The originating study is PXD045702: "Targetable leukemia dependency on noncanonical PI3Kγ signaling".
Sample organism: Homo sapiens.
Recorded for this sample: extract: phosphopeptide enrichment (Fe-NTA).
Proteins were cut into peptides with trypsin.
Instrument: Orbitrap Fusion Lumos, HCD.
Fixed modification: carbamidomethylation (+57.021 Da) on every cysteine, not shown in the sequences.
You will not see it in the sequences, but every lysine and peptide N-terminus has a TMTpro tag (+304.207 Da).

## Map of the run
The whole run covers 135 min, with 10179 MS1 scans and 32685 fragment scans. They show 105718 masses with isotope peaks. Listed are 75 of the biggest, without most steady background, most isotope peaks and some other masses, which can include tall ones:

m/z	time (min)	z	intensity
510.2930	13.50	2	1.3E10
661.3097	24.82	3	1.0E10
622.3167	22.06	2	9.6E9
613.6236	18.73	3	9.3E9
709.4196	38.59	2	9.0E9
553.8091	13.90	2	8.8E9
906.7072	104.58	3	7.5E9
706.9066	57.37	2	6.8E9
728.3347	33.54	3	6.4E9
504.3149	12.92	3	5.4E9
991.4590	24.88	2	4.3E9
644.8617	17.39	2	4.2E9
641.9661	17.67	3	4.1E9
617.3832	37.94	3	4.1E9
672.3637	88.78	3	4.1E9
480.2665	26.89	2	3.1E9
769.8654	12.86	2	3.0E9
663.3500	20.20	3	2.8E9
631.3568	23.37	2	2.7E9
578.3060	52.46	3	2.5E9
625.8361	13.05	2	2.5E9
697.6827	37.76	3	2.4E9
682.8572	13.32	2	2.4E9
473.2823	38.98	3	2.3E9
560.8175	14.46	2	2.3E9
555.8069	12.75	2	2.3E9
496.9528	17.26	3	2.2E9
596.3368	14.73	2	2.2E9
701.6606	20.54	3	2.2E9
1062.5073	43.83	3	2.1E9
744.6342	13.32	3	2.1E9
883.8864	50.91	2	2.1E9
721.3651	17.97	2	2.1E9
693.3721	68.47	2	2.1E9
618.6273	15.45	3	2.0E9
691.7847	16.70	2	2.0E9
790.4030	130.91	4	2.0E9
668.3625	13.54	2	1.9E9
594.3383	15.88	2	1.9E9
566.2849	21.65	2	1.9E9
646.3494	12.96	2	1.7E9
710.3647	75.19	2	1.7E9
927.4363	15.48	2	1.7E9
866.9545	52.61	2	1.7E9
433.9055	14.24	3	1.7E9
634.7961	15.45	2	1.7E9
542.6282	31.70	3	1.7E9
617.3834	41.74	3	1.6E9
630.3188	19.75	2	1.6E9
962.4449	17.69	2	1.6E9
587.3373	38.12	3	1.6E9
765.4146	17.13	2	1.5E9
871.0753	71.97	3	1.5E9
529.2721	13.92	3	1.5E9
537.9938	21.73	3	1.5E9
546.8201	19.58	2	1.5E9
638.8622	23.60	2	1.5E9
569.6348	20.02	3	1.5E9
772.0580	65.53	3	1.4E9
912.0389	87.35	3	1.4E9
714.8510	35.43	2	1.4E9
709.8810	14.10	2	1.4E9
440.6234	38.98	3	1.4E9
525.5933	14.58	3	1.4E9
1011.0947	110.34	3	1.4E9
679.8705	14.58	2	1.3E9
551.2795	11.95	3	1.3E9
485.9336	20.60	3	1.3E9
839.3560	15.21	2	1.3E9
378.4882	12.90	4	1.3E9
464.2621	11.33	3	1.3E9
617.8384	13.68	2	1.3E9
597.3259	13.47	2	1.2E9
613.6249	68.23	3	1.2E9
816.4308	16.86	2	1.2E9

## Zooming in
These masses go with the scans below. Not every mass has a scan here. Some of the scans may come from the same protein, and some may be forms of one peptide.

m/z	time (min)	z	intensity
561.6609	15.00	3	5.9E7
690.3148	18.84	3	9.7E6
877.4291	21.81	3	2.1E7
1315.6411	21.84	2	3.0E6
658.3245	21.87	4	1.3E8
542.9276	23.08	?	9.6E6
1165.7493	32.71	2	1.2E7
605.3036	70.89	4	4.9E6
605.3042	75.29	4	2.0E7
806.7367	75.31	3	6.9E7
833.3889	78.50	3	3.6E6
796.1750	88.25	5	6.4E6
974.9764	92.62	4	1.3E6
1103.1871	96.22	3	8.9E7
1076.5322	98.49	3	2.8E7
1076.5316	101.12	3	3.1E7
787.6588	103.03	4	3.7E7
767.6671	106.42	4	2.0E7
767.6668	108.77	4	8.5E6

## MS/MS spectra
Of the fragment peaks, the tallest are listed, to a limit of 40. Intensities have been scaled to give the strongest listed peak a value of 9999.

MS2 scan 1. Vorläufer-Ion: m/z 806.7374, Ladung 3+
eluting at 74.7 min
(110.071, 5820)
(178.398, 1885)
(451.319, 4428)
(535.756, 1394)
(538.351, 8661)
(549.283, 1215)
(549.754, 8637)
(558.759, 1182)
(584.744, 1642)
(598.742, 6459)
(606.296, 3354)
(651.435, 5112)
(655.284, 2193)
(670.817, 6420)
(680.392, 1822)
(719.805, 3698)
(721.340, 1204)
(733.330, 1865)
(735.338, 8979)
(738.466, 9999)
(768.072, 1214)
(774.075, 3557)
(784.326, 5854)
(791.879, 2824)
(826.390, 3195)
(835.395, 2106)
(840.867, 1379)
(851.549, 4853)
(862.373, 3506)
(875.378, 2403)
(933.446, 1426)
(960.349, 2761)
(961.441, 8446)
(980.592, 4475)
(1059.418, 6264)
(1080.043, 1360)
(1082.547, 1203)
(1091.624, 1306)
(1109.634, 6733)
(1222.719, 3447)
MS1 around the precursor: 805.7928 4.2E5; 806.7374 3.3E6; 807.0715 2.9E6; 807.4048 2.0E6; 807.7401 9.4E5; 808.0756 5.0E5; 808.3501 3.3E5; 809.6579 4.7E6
Peptide matches: {"EDS[Phospho]DEVHLEELSLSK": "99%"}
Interpreted peaks:
mz,ion
110.071,immonium H
451.319,y1
538.351,y2
549.283,b2
549.754,b7-H3PO4^2+
598.742,b7^2+
606.296,b8-H3PO4^2+
651.435,y3
655.284,b8^2+
670.817,b9-H3PO4^2+
680.392,y9^2+
719.805,b9^2+
733.330,b4-H3PO4
735.338,b10-H3PO4^2+
738.466,y4
774.075,parent-H3PO4^3+
784.326,b10^2+
791.879,b11-H3PO4^2+
835.395,b12-H3PO4^2+
840.867,b11^2+
851.549,y5
862.373,b5-H3PO4
875.378,b12-H2O^2+
960.349,b5
961.441,b6-H3PO4
980.592,y6
1059.418,b6
1091.624,y7-H2O
1109.634,y7
1222.719,y8

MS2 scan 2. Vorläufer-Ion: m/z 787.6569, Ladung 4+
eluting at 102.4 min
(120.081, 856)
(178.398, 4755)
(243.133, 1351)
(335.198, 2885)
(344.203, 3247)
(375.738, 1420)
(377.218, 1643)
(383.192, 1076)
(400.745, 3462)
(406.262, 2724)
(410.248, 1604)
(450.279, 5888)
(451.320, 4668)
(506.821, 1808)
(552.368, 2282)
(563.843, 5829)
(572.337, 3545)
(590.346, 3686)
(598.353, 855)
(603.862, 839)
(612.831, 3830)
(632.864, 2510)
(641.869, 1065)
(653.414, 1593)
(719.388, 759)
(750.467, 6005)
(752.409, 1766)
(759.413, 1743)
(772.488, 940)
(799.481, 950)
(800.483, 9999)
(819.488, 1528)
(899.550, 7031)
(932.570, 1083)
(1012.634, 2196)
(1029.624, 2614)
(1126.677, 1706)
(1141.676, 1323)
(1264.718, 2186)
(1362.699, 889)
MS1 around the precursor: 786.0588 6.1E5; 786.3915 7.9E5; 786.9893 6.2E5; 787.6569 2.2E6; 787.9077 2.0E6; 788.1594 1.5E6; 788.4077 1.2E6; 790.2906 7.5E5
Peptide matches: {"TPSPLVLEGTIEQSS[Phospho]PPLS[Phospho]PTTK": "65%", "TPSPLVLEGT[Phospho]IEQSSPPLS[Phospho]PTTK": "20%", "TPSPLVLEGTIEQS[Phospho]SPPLS[Phospho]PTTK": "15%"}
These differ only in where the modification sits.
Interpreted peaks under the best match:
mz,ion
243.133,int(LE)
375.738,y4^2+
406.262,b1
410.248,y5-H3PO4^2+
451.320,y1
552.368,y2
563.843,y8-H3PO4^2+
572.337,b3-H2O
590.346,b3
612.831,y8^2+
653.414,y3
750.467,y4
772.488,a5
800.483,b5
819.488,y5-H3PO4
899.550,b6
932.570,y6-H3PO4
1012.634,b7
1029.624,y7-H3PO4
1126.677,y8-H3PO4
1141.676,b8

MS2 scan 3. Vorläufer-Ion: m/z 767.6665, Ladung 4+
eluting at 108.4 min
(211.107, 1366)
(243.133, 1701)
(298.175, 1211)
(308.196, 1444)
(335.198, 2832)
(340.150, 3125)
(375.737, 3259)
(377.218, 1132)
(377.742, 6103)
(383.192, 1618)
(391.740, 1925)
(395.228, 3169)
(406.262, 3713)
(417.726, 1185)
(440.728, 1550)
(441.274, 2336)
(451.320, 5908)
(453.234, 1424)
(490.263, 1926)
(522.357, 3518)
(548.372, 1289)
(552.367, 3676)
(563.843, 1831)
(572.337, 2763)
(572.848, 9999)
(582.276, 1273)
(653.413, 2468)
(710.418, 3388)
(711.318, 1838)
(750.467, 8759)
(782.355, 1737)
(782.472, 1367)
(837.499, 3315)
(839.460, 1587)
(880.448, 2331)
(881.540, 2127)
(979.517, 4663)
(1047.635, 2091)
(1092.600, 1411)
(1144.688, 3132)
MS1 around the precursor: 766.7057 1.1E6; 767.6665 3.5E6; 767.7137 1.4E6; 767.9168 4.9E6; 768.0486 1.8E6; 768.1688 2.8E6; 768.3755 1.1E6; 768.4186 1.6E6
Peptide matches: {"TPS[Phospho]PLVLEGTIEQSSPPLSPTTK": "98%"}
Interpreted peaks:
mz,ion
243.133,int(LE)
298.175,int(PLS)
308.196,int(PPL)
375.737,y4^2+
395.228,int(SPPL)
406.262,b1
451.320,y1
552.367,y2
563.843,y8-H2O^2+
572.337,b3-H3PO4
572.848,y8^2+
653.413,y3
750.467,y4
782.472,b5-H3PO4
837.499,y5
880.448,b5
881.540,b6-H3PO4
979.517,b6
1047.635,y7
1092.600,b7
1144.688,y8

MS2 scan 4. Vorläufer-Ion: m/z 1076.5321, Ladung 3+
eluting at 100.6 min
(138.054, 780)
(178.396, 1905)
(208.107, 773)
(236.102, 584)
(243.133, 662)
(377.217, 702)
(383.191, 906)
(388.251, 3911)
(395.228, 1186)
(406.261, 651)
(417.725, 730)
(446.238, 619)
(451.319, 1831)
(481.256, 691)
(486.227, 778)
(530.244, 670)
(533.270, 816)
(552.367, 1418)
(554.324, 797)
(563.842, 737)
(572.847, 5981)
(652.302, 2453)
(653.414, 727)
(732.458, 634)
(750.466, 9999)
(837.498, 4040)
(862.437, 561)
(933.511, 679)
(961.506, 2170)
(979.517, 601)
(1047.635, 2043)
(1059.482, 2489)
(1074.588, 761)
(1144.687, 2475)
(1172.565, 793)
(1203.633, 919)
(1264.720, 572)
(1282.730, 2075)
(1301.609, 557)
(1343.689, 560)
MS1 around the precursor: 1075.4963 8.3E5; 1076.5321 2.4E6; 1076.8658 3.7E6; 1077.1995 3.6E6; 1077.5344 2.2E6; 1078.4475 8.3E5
Compared with scan 3, this peptide measures about 159.94 Da heavier. The peaks in common include that scan's y1, y2, y3, y4, y5, y7, y8 and y8^2+.
Peptide matches: {"T[Phospho]PS[Phospho]PLVLEGTIEQSS[Phospho]PPLSPTTK": "60%", "T[Phospho]PS[Phospho]PLVLEGTIEQS[Phospho]SPPLSPTTK": "25%", "T[Phospho]PS[Phospho]PLVLEGT[Phospho]IEQSSPPLSPTTK": "15%"}
These differ only in where the modification sits.
Interpreted peaks under the best match:
mz,ion
243.133,int(LE)
395.228,int(PPLS)
451.319,y1
486.227,b1
552.367,y2
563.842,y8-H2O^2+
572.847,y8^2+
652.302,b3-H3PO4
653.414,y3
732.458,y4-H2O
750.466,y4
837.498,y5
862.437,b5-H3PO4
961.506,b6-H3PO4
979.517,y16-H3PO4^2+
1047.635,y7
1059.482,b6
1074.588,b7-H3PO4
1144.687,y8
1172.565,b7
1203.633,b8-H3PO4
1301.609,b8

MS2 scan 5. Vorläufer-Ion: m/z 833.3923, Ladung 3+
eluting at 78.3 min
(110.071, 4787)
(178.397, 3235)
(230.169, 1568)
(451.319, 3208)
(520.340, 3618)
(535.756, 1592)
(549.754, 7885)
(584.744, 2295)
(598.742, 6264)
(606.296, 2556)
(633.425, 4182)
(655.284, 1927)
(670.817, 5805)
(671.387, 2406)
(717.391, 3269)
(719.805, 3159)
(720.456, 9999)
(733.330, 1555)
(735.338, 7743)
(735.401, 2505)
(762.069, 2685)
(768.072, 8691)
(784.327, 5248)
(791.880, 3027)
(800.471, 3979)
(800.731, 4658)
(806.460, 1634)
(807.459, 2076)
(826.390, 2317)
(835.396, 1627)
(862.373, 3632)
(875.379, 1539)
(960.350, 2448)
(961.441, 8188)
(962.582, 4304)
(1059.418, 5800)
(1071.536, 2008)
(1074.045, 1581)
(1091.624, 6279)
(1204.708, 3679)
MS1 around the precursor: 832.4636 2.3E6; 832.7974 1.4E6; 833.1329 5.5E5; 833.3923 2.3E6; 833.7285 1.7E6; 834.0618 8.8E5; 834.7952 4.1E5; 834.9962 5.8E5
Relative to scan 1, this peptide measures about 79.96 Da heavier. The peaks in common include that scan's b5, b6, b7^2+, b8^2+, b9^2+, b10^2+ and y1.
Peptide matches: {"EDS[Phospho]DEVHLEELSLS[Phospho]K": "99%"}
Interpreted peaks:
mz,ion
110.071,immonium H
451.319,y1
520.340,y2-H3PO4
549.754,b7-H3PO4^2+
598.742,b7^2+
606.296,b8-H3PO4^2+
633.425,y3-H3PO4
655.284,b8^2+
670.817,b9-H3PO4^2+
671.387,y9-H3PO4^2+
719.805,b9^2+
720.456,y4-H3PO4
733.330,b4-H3PO4
735.338,b10-H3PO4^2+
784.327,b10^2+
791.880,b11-H3PO4^2+
800.731,parent-H3PO4^3+
835.396,b12-H3PO4^2+
862.373,b5-H3PO4
875.379,b12-H2O^2+
960.350,b5
961.441,b6-H3PO4
962.582,y6-H3PO4
1059.418,b6
1091.624,y7-H3PO4
1204.708,y8-H3PO4

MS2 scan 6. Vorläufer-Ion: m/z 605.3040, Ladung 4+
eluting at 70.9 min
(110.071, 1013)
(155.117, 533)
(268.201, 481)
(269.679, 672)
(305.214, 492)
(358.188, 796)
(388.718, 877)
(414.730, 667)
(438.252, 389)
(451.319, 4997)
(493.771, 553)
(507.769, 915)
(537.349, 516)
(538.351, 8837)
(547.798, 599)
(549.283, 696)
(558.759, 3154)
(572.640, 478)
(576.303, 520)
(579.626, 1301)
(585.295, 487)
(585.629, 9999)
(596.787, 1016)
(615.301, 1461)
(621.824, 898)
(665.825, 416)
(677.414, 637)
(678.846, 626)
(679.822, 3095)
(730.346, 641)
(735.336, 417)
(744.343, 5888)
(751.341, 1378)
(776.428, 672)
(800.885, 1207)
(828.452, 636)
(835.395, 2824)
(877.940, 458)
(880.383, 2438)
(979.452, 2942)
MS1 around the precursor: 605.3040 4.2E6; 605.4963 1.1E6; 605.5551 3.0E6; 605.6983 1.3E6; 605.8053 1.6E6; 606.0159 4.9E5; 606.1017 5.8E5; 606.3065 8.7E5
Same neutral mass as scan 1, in a different charge state, but 4 min earlier. A modification may sit on another residue here, which would move the fragments between the two sites. Shared peaks include scan 1's b2, y1 and y2.
Peptide matches: {"EDSDEVHLEELS[Phospho]LSK": "99%"}
Interpreted peaks:
mz,ion
110.071,immonium H
269.679,y2^2+
305.214,tag ion
451.319,y1
538.351,y2
549.283,b2
558.759,b7^2+
615.301,b8^2+
679.822,b9^2+
735.336,b10-H2O^2+
744.343,b10^2+
751.341,b4
800.885,b11^2+
835.395,b12-H3PO4^2+
880.383,b5
979.452,b6

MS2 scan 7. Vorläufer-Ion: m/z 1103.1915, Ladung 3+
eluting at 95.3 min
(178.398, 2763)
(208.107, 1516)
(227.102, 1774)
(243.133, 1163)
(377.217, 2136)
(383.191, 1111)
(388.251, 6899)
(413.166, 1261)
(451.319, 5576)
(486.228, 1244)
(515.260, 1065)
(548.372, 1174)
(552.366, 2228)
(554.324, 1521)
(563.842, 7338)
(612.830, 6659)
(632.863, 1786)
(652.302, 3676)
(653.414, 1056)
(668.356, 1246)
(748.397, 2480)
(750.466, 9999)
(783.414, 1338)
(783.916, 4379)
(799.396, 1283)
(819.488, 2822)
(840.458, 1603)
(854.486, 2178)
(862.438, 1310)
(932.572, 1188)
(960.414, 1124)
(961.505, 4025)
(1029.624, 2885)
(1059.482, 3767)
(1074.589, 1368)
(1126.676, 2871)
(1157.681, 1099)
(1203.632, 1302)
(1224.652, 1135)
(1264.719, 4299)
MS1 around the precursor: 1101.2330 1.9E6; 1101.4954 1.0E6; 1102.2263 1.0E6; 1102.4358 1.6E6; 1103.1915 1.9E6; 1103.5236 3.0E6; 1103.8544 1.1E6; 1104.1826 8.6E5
Relative to scan 3, this peptide measures about 239.92 Da heavier. The peaks in common include that scan's y1, y2, y3 and y4.
Peptide matches: {"T[Phospho]PS[Phospho]PLVLEGTIEQSS[Phospho]PPLS[Phospho]PTTK": "55%", "T[Phospho]PS[Phospho]PLVLEGTIEQS[Phospho]SPPLS[Phospho]PTTK": "20%", "T[Phospho]PS[Phospho]PLVLEGT[Phospho]IEQSSPPLS[Phospho]PTTK": "20%"}
These differ only in where the modification sits.
Interpreted peaks under the best match:
mz,ion
243.133,int(LE)
451.319,y1
486.228,b1
552.366,y2
563.842,y8-H3PO4^2+
612.830,y8^2+
652.302,b3-H3PO4
653.414,y3
750.466,y4
819.488,y5-H3PO4
862.438,b5-H3PO4
932.572,y6-H3PO4
960.414,b5
961.505,b6-H3PO4
1029.624,y7-H3PO4
1059.482,b6
1074.589,b7-H3PO4
1126.676,y8-H3PO4
1203.632,b8-H3PO4
1224.652,y8

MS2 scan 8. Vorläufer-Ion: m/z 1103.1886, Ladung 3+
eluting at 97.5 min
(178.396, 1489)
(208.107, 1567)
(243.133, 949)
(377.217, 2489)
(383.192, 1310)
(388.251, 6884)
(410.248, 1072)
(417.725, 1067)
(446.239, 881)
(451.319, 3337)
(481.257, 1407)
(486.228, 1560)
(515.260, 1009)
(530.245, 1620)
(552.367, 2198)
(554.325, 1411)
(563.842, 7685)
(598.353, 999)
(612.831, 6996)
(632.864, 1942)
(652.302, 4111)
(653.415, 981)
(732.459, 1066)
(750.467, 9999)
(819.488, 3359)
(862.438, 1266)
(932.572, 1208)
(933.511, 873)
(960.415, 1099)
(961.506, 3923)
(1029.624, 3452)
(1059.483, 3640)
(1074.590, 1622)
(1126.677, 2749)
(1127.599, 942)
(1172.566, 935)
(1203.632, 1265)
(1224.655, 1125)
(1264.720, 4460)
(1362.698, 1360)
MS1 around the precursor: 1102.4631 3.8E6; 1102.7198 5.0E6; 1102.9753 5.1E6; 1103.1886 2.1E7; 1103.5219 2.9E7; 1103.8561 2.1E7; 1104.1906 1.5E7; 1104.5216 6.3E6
Compared with scan 3, this peptide measures about 239.91 Da heavier. Recurring here: scan 3's y1, y2, y3 and y4.
Peptide matches: {"T[Phospho]PS[Phospho]PLVLEGTIEQSS[Phospho]PPLS[Phospho]PTTK": "55%", "T[Phospho]PS[Phospho]PLVLEGTIEQS[Phospho]SPPLS[Phospho]PTTK": "20%", "T[Phospho]PS[Phospho]PLVLEGT[Phospho]IEQSSPPLS[Phospho]PTTK": "20%"}
These differ only in where the modification sits.
Interpreted peaks under the best match:
mz,ion
243.133,int(LE)
410.248,y5-H3PO4^2+
451.319,y1
486.228,b1
552.367,y2
563.842,y8-H3PO4^2+
612.831,y8^2+
652.302,b3-H3PO4
653.415,y3
732.459,y4-H2O
750.467,y4
819.488,y5-H3PO4
862.438,b5-H3PO4
932.572,y6-H3PO4
960.415,b5
961.506,b6-H3PO4
1029.624,y7-H3PO4
1059.483,b6
1074.590,b7-H3PO4
1126.677,y8-H3PO4
1127.599,y7
1172.566,b7
1203.632,b8-H3PO4
1224.655,y8

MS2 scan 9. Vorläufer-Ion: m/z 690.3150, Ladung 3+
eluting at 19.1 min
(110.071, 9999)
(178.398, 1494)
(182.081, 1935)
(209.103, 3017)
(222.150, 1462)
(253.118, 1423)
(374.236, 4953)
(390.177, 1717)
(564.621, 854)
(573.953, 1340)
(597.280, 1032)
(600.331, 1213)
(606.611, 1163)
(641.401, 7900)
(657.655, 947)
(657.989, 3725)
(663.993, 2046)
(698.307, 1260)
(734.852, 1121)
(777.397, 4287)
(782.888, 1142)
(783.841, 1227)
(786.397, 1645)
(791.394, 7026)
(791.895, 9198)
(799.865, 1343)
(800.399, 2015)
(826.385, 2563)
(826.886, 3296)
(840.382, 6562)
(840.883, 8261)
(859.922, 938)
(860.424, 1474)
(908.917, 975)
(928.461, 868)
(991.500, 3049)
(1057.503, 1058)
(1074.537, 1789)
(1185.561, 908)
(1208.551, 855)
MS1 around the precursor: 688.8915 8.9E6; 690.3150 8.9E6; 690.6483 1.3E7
Peptide matches: {"S[Phospho]PEGEQEDRPGLHAY": "99%"}
Interpreted peaks:
mz,ion
110.071,immonium H
182.081,y1
253.118,y2
390.177,y3
600.331,b3-H3PO4
657.655,parent-H3PO4^3+
698.307,b3
734.852,b11-H3PO4^2+
783.841,b11^2+
786.397,b5-H3PO4
791.394,b12-H3PO4^2+
791.895,b12-H3PO4^2+ M+1
840.382,b12^2+
840.883,b12^2+ M+1
859.922,b13-H3PO4^2+
860.424,b13-H3PO4^2+ M+1
908.917,b13^2+
928.461,y8
1057.503,y9
1185.561,y10

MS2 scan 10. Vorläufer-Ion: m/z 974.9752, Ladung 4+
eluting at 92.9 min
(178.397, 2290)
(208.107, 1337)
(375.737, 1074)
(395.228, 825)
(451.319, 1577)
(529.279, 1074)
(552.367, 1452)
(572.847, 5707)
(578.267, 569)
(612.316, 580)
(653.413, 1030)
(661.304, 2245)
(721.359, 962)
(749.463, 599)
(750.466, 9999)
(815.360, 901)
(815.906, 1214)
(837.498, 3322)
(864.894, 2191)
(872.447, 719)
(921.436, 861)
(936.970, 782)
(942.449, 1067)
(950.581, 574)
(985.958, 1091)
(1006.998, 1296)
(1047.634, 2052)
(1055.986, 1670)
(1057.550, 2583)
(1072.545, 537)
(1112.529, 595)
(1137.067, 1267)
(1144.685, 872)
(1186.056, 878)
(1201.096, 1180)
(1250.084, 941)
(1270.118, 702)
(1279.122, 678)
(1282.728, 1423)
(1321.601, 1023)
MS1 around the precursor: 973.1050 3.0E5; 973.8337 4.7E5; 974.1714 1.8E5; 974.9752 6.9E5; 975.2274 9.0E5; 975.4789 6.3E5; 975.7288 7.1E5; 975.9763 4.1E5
Against scan 3, the neutral mass is about 829.23 Da heavier. The peaks in common include that scan's y2, y3, y4, y4^2+, y5, y7, y8 and y8^2+.
Peptide matches: {"CQQPRT[Phospho]PS[Phospho]PLVLEGTIEQSS[Phospho]PPLSPTTK": "90%", "CQQPRT[Phospho]PS[Phospho]PLVLEGTIEQS[Phospho]SPPLSPTTK": "10%"}
These differ only in where the modification sits.
Interpreted peaks under the best match:
mz,ion
375.737,y4^2+
395.228,int(PPLS)
451.319,y1
529.279,b6-H3PO4^2+
552.367,y2
572.847,y8^2+
578.267,b6^2+
653.413,y3
661.304,b8-H3PO4^2+
721.359,b3
750.466,y4
815.360,b10^2+
815.906,b11-H3PO4^2+
837.498,y5
864.894,b11^2+
872.447,b12-H3PO4^2+
921.436,b12^2+
936.970,b13-H3PO4^2+
950.581,y6
985.958,b13^2+
1047.634,y7
1055.986,b15-H2O^2+
1057.550,b6-H3PO4
1072.545,b16-H3PO4^2+
1112.529,b16-H2O^2+
1137.067,b17-H3PO4^2+
1144.685,y8
1186.056,b17^2+
1201.096,b18-H3PO4^2+
1250.084,b18^2+
1321.601,b8-H3PO4

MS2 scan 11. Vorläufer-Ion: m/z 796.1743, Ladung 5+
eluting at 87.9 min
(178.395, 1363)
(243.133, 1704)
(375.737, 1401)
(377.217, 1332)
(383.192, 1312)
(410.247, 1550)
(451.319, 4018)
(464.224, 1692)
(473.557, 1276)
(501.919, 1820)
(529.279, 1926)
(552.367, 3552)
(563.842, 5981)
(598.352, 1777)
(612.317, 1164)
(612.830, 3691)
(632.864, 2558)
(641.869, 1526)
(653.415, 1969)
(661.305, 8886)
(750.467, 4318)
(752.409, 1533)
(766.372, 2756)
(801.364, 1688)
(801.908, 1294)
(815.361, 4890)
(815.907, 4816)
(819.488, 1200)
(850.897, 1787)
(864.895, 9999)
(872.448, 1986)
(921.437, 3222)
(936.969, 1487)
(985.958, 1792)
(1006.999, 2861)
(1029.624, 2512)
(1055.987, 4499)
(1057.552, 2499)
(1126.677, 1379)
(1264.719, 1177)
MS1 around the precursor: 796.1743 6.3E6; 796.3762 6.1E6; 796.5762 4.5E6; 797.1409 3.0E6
Compared with scan 10, this peptide measures about 79.96 Da heavier. The peaks in common include scan 10's b11^2+, b12^2+, b13^2+, y1, y2, y3, y4 and y4^2+. Moved by the same mass, divided by the ion's charge: that scan's y8^2+ to 612.830.
Peptide matches: {"CQQPRT[Phospho]PS[Phospho]PLVLEGTIEQSS[Phospho]PPLS[Phospho]PTTK": "55%", "CQQPRT[Phospho]PS[Phospho]PLVLEGT[Phospho]IEQSSPPLS[Phospho]PTTK": "25%", "CQQPRT[Phospho]PS[Phospho]PLVLEGTIEQS[Phospho]SPPLS[Phospho]PTTK": "5%"}
These differ only in where the modification sits.
Interpreted peaks under the best match:
mz,ion
243.133,int(LE)
375.737,y4^2+
410.247,y5-H3PO4^2+
451.319,y1
529.279,b6-H3PO4^2+
552.367,y2
563.842,y8-H3PO4^2+
612.830,y8^2+
653.415,y3
661.305,b8-H3PO4^2+
750.467,y4
766.372,b10-H3PO4^2+
815.361,b10^2+
815.907,b11-H3PO4^2+
819.488,y5-H3PO4
864.895,b11^2+
872.448,b12-H3PO4^2+
921.437,b12^2+
936.969,b13-H3PO4^2+
985.958,b13^2+
1029.624,y7-H3PO4
1055.987,b15-H2O^2+
1057.552,b6-H3PO4
1126.677,y8-H3PO4

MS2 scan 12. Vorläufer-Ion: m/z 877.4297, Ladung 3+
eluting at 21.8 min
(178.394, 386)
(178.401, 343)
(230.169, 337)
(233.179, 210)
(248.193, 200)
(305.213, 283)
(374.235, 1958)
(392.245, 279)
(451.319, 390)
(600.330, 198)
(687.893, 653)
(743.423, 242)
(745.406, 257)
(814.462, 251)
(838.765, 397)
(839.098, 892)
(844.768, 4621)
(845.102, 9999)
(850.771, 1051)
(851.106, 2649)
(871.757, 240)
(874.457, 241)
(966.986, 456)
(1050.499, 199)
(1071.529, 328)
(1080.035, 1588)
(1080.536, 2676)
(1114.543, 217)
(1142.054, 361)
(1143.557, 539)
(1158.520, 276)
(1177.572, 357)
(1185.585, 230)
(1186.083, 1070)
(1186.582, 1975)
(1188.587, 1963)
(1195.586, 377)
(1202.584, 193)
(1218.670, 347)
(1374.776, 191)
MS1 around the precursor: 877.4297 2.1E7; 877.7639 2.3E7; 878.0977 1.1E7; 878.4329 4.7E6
Peptide matches: {"S[Phospho]PEGEQEDRPGLHAYEK": "99%"}
Interpreted peaks:
mz,ion
305.213,tag ion
451.319,y1
600.330,b3-H3PO4
687.893,y9^2+
743.423,y3
745.406,y10^2+
814.462,y4
844.768,parent-H3PO4^3+
845.102,parent-H3PO4^3+ M+1
871.757,parent-NH3^3+
966.986,y14^2+
1071.529,y16-NH3^2+
1080.035,y16^2+
1080.536,y16^2+ M+1
1158.520,b8-H3PO4
1218.670,y8
1374.776,y9

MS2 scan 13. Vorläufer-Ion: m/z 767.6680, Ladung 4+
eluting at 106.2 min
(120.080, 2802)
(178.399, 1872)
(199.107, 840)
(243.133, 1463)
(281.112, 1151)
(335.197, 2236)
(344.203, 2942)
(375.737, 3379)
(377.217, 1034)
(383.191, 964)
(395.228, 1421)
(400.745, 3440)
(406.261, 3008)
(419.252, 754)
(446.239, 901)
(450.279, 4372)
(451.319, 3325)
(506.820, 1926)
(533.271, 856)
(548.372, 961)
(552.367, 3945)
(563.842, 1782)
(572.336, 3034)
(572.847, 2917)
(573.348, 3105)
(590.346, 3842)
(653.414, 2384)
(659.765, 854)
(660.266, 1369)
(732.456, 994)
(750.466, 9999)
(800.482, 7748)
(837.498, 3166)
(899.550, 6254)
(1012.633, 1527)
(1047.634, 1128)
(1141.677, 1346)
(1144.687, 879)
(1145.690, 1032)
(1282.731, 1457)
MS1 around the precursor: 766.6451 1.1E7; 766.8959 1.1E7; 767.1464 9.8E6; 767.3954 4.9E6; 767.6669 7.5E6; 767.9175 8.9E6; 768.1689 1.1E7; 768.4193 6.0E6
The same precursor as scan 3, but 2 min earlier. A modification may sit on another residue here, which would move the fragments between the two sites. Shared peaks include scan 3's y2, y3, y4, y4^2+, y5, y7, y8 and y8^2+.
Peptide matches: {"TPSPLVLEGTIEQSS[Phospho]PPLSPTTK": "65%", "TPSPLVLEGTIEQS[Phospho]SPPLSPTTK": "20%", "TPSPLVLEGT[Phospho]IEQSSPPLSPTTK": "15%"}
These differ only in where the modification sits.
Interpreted peaks under the best match:
mz,ion
199.107,int(PT)
243.133,int(LE)
375.737,y4^2+
395.228,int(PSPL)
406.261,b1
419.252,y5^2+
451.319,y1
552.367,y2
563.842,y8-H2O^2+
572.336,b3-H2O
572.847,y8^2+
573.348,y8^2+ M+1
590.346,b3
653.414,y3
732.456,y4-H2O
750.466,y4
800.482,b5
837.498,y5
899.550,b6
1012.633,b7
1047.634,y7
1141.677,b8
1144.687,y8
1145.690,y8 M+1

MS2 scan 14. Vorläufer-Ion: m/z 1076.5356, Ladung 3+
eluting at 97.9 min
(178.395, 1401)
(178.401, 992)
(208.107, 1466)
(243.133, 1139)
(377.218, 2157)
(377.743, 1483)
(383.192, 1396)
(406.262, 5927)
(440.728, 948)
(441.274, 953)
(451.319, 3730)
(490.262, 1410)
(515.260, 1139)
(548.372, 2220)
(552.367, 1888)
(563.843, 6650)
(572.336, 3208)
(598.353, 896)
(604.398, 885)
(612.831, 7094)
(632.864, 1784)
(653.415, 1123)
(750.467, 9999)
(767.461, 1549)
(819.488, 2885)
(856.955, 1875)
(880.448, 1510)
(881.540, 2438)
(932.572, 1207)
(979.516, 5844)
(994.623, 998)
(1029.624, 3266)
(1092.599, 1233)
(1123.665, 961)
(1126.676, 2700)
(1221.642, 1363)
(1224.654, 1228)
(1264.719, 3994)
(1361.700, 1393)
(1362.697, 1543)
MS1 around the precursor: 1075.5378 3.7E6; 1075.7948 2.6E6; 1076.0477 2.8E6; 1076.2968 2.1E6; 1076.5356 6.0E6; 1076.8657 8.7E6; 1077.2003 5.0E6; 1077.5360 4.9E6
Against scan 3, this peptide measures about 159.95 Da heavier. The peaks in common include scan 3's b1, b5, b6, b7, y1, y2, y3 and y4.
Peptide matches: {"TPS[Phospho]PLVLEGTIEQSS[Phospho]PPLS[Phospho]PTTK": "65%", "TPS[Phospho]PLVLEGT[Phospho]IEQSSPPLS[Phospho]PTTK": "20%", "TPS[Phospho]PLVLEGTIEQS[Phospho]SPPLS[Phospho]PTTK": "15%"}
These differ only in where the modification sits.
Interpreted peaks under the best match:
mz,ion
243.133,int(LE)
406.262,b1
451.319,y1
552.367,y2
563.843,y8-H3PO4^2+
572.336,b3-H3PO4
612.831,y8^2+
653.415,y3
750.467,y4
819.488,y5-H3PO4
880.448,b5
881.540,b6-H3PO4
932.572,y6-H3PO4
979.516,b6
994.623,b7-H3PO4
1029.624,y7-H3PO4
1092.599,b7
1123.665,b8-H3PO4
1126.676,y8-H3PO4
1221.642,b8
1224.654,y8
1361.700,b10-H2O
1362.697,b10-H2O M+1

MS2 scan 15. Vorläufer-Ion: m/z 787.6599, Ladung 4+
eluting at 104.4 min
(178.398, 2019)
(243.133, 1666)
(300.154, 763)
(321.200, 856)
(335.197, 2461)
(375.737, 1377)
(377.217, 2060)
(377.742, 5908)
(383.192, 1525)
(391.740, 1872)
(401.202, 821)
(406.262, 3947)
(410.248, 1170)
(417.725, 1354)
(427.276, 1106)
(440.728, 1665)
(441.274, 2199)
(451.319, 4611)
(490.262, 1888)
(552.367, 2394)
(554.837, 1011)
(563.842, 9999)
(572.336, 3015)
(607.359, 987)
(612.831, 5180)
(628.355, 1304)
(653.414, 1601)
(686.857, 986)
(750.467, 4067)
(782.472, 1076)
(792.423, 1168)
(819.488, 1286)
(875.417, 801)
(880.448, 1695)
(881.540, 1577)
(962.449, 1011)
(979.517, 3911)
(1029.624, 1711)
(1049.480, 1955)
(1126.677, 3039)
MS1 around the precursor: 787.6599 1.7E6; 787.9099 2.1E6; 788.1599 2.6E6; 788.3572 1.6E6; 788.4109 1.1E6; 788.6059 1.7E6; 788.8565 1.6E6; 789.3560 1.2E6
Relative to scan 3, the neutral mass is about 79.97 Da heavier. The peaks in common include scan 3's b1, b5, b6, y1, y2, y3, y4 and y4^2+. Shifted by that mass, divided by the ion's charge: scan 3's y8^2+ to 612.831.
Peptide matches: {"TPS[Phospho]PLVLEGTIEQSSPPLS[Phospho]PTTK": "99%"}
Interpreted peaks:
mz,ion
243.133,int(LE)
300.154,int(LEG)
375.737,y4^2+
401.202,int(LEGT)
406.262,b1
410.248,y5-H3PO4^2+
451.319,y1
552.367,y2
563.842,y8-H3PO4^2+
572.336,b3-H3PO4
607.359,y9-H3PO4^2+
612.831,y8^2+
653.414,y3
750.467,y4
782.472,b5-H3PO4
819.488,y5-H3PO4
880.448,b5
881.540,b6-H3PO4
979.517,b6
1029.624,y7-H3PO4
1126.677,y8-H3PO4

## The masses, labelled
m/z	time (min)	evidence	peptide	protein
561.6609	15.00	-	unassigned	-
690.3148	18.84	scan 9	S[Phospho]PEGEQEDRPGLHAY	LSP1
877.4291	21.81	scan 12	S[Phospho]PEGEQEDRPGLHAYEK	LSP1
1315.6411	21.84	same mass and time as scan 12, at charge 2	S[Phospho]PEGEQEDRPGLHAYEK	LSP1
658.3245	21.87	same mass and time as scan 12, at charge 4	S[Phospho]PEGEQEDRPGLHAYEK	LSP1
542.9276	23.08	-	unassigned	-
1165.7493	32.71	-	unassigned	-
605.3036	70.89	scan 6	EDSDEVHLEELS[Phospho]LSK	LSP1
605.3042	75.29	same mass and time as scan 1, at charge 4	EDS[Phospho]DEVHLEELSLSK	LSP1
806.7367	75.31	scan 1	EDS[Phospho]DEVHLEELSLSK	LSP1
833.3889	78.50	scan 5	EDS[Phospho]DEVHLEELSLS[Phospho]K	LSP1
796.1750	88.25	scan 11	CQQPRT[Phospho]PS[Phospho]PLVLEGTIEQSS[Phospho]PPLS[Phospho]PTTK (site uncertain)	LSP1
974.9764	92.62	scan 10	CQQPRT[Phospho]PS[Phospho]PLVLEGTIEQSS[Phospho]PPLSPTTK (site uncertain)	LSP1
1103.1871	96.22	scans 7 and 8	T[Phospho]PS[Phospho]PLVLEGTIEQSS[Phospho]PPLS[Phospho]PTTK (site uncertain)	LSP1
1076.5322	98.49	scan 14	TPS[Phospho]PLVLEGTIEQSS[Phospho]PPLS[Phospho]PTTK (site uncertain)	LSP1
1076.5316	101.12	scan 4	T[Phospho]PS[Phospho]PLVLEGTIEQSS[Phospho]PPLSPTTK (site uncertain)	LSP1
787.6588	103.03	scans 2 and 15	TPS[Phospho]PLVLEGTIEQSSPPLS[Phospho]PTTK	LSP1
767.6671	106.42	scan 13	TPSPLVLEGTIEQSS[Phospho]PPLSPTTK (site uncertain)	LSP1
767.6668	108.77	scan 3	TPS[Phospho]PLVLEGTIEQSSPPLSPTTK	LSP1

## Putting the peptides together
- Scans 1, 2, 3, 4, 5, 6, 7, 8, 9, 10, 11, 12, 13, 14 and 15: 5 peptides of Lymphocyte-specific protein 1 (LSP1, P33241). These scans cover residues 111-142 and 170-197 of its 339 residues.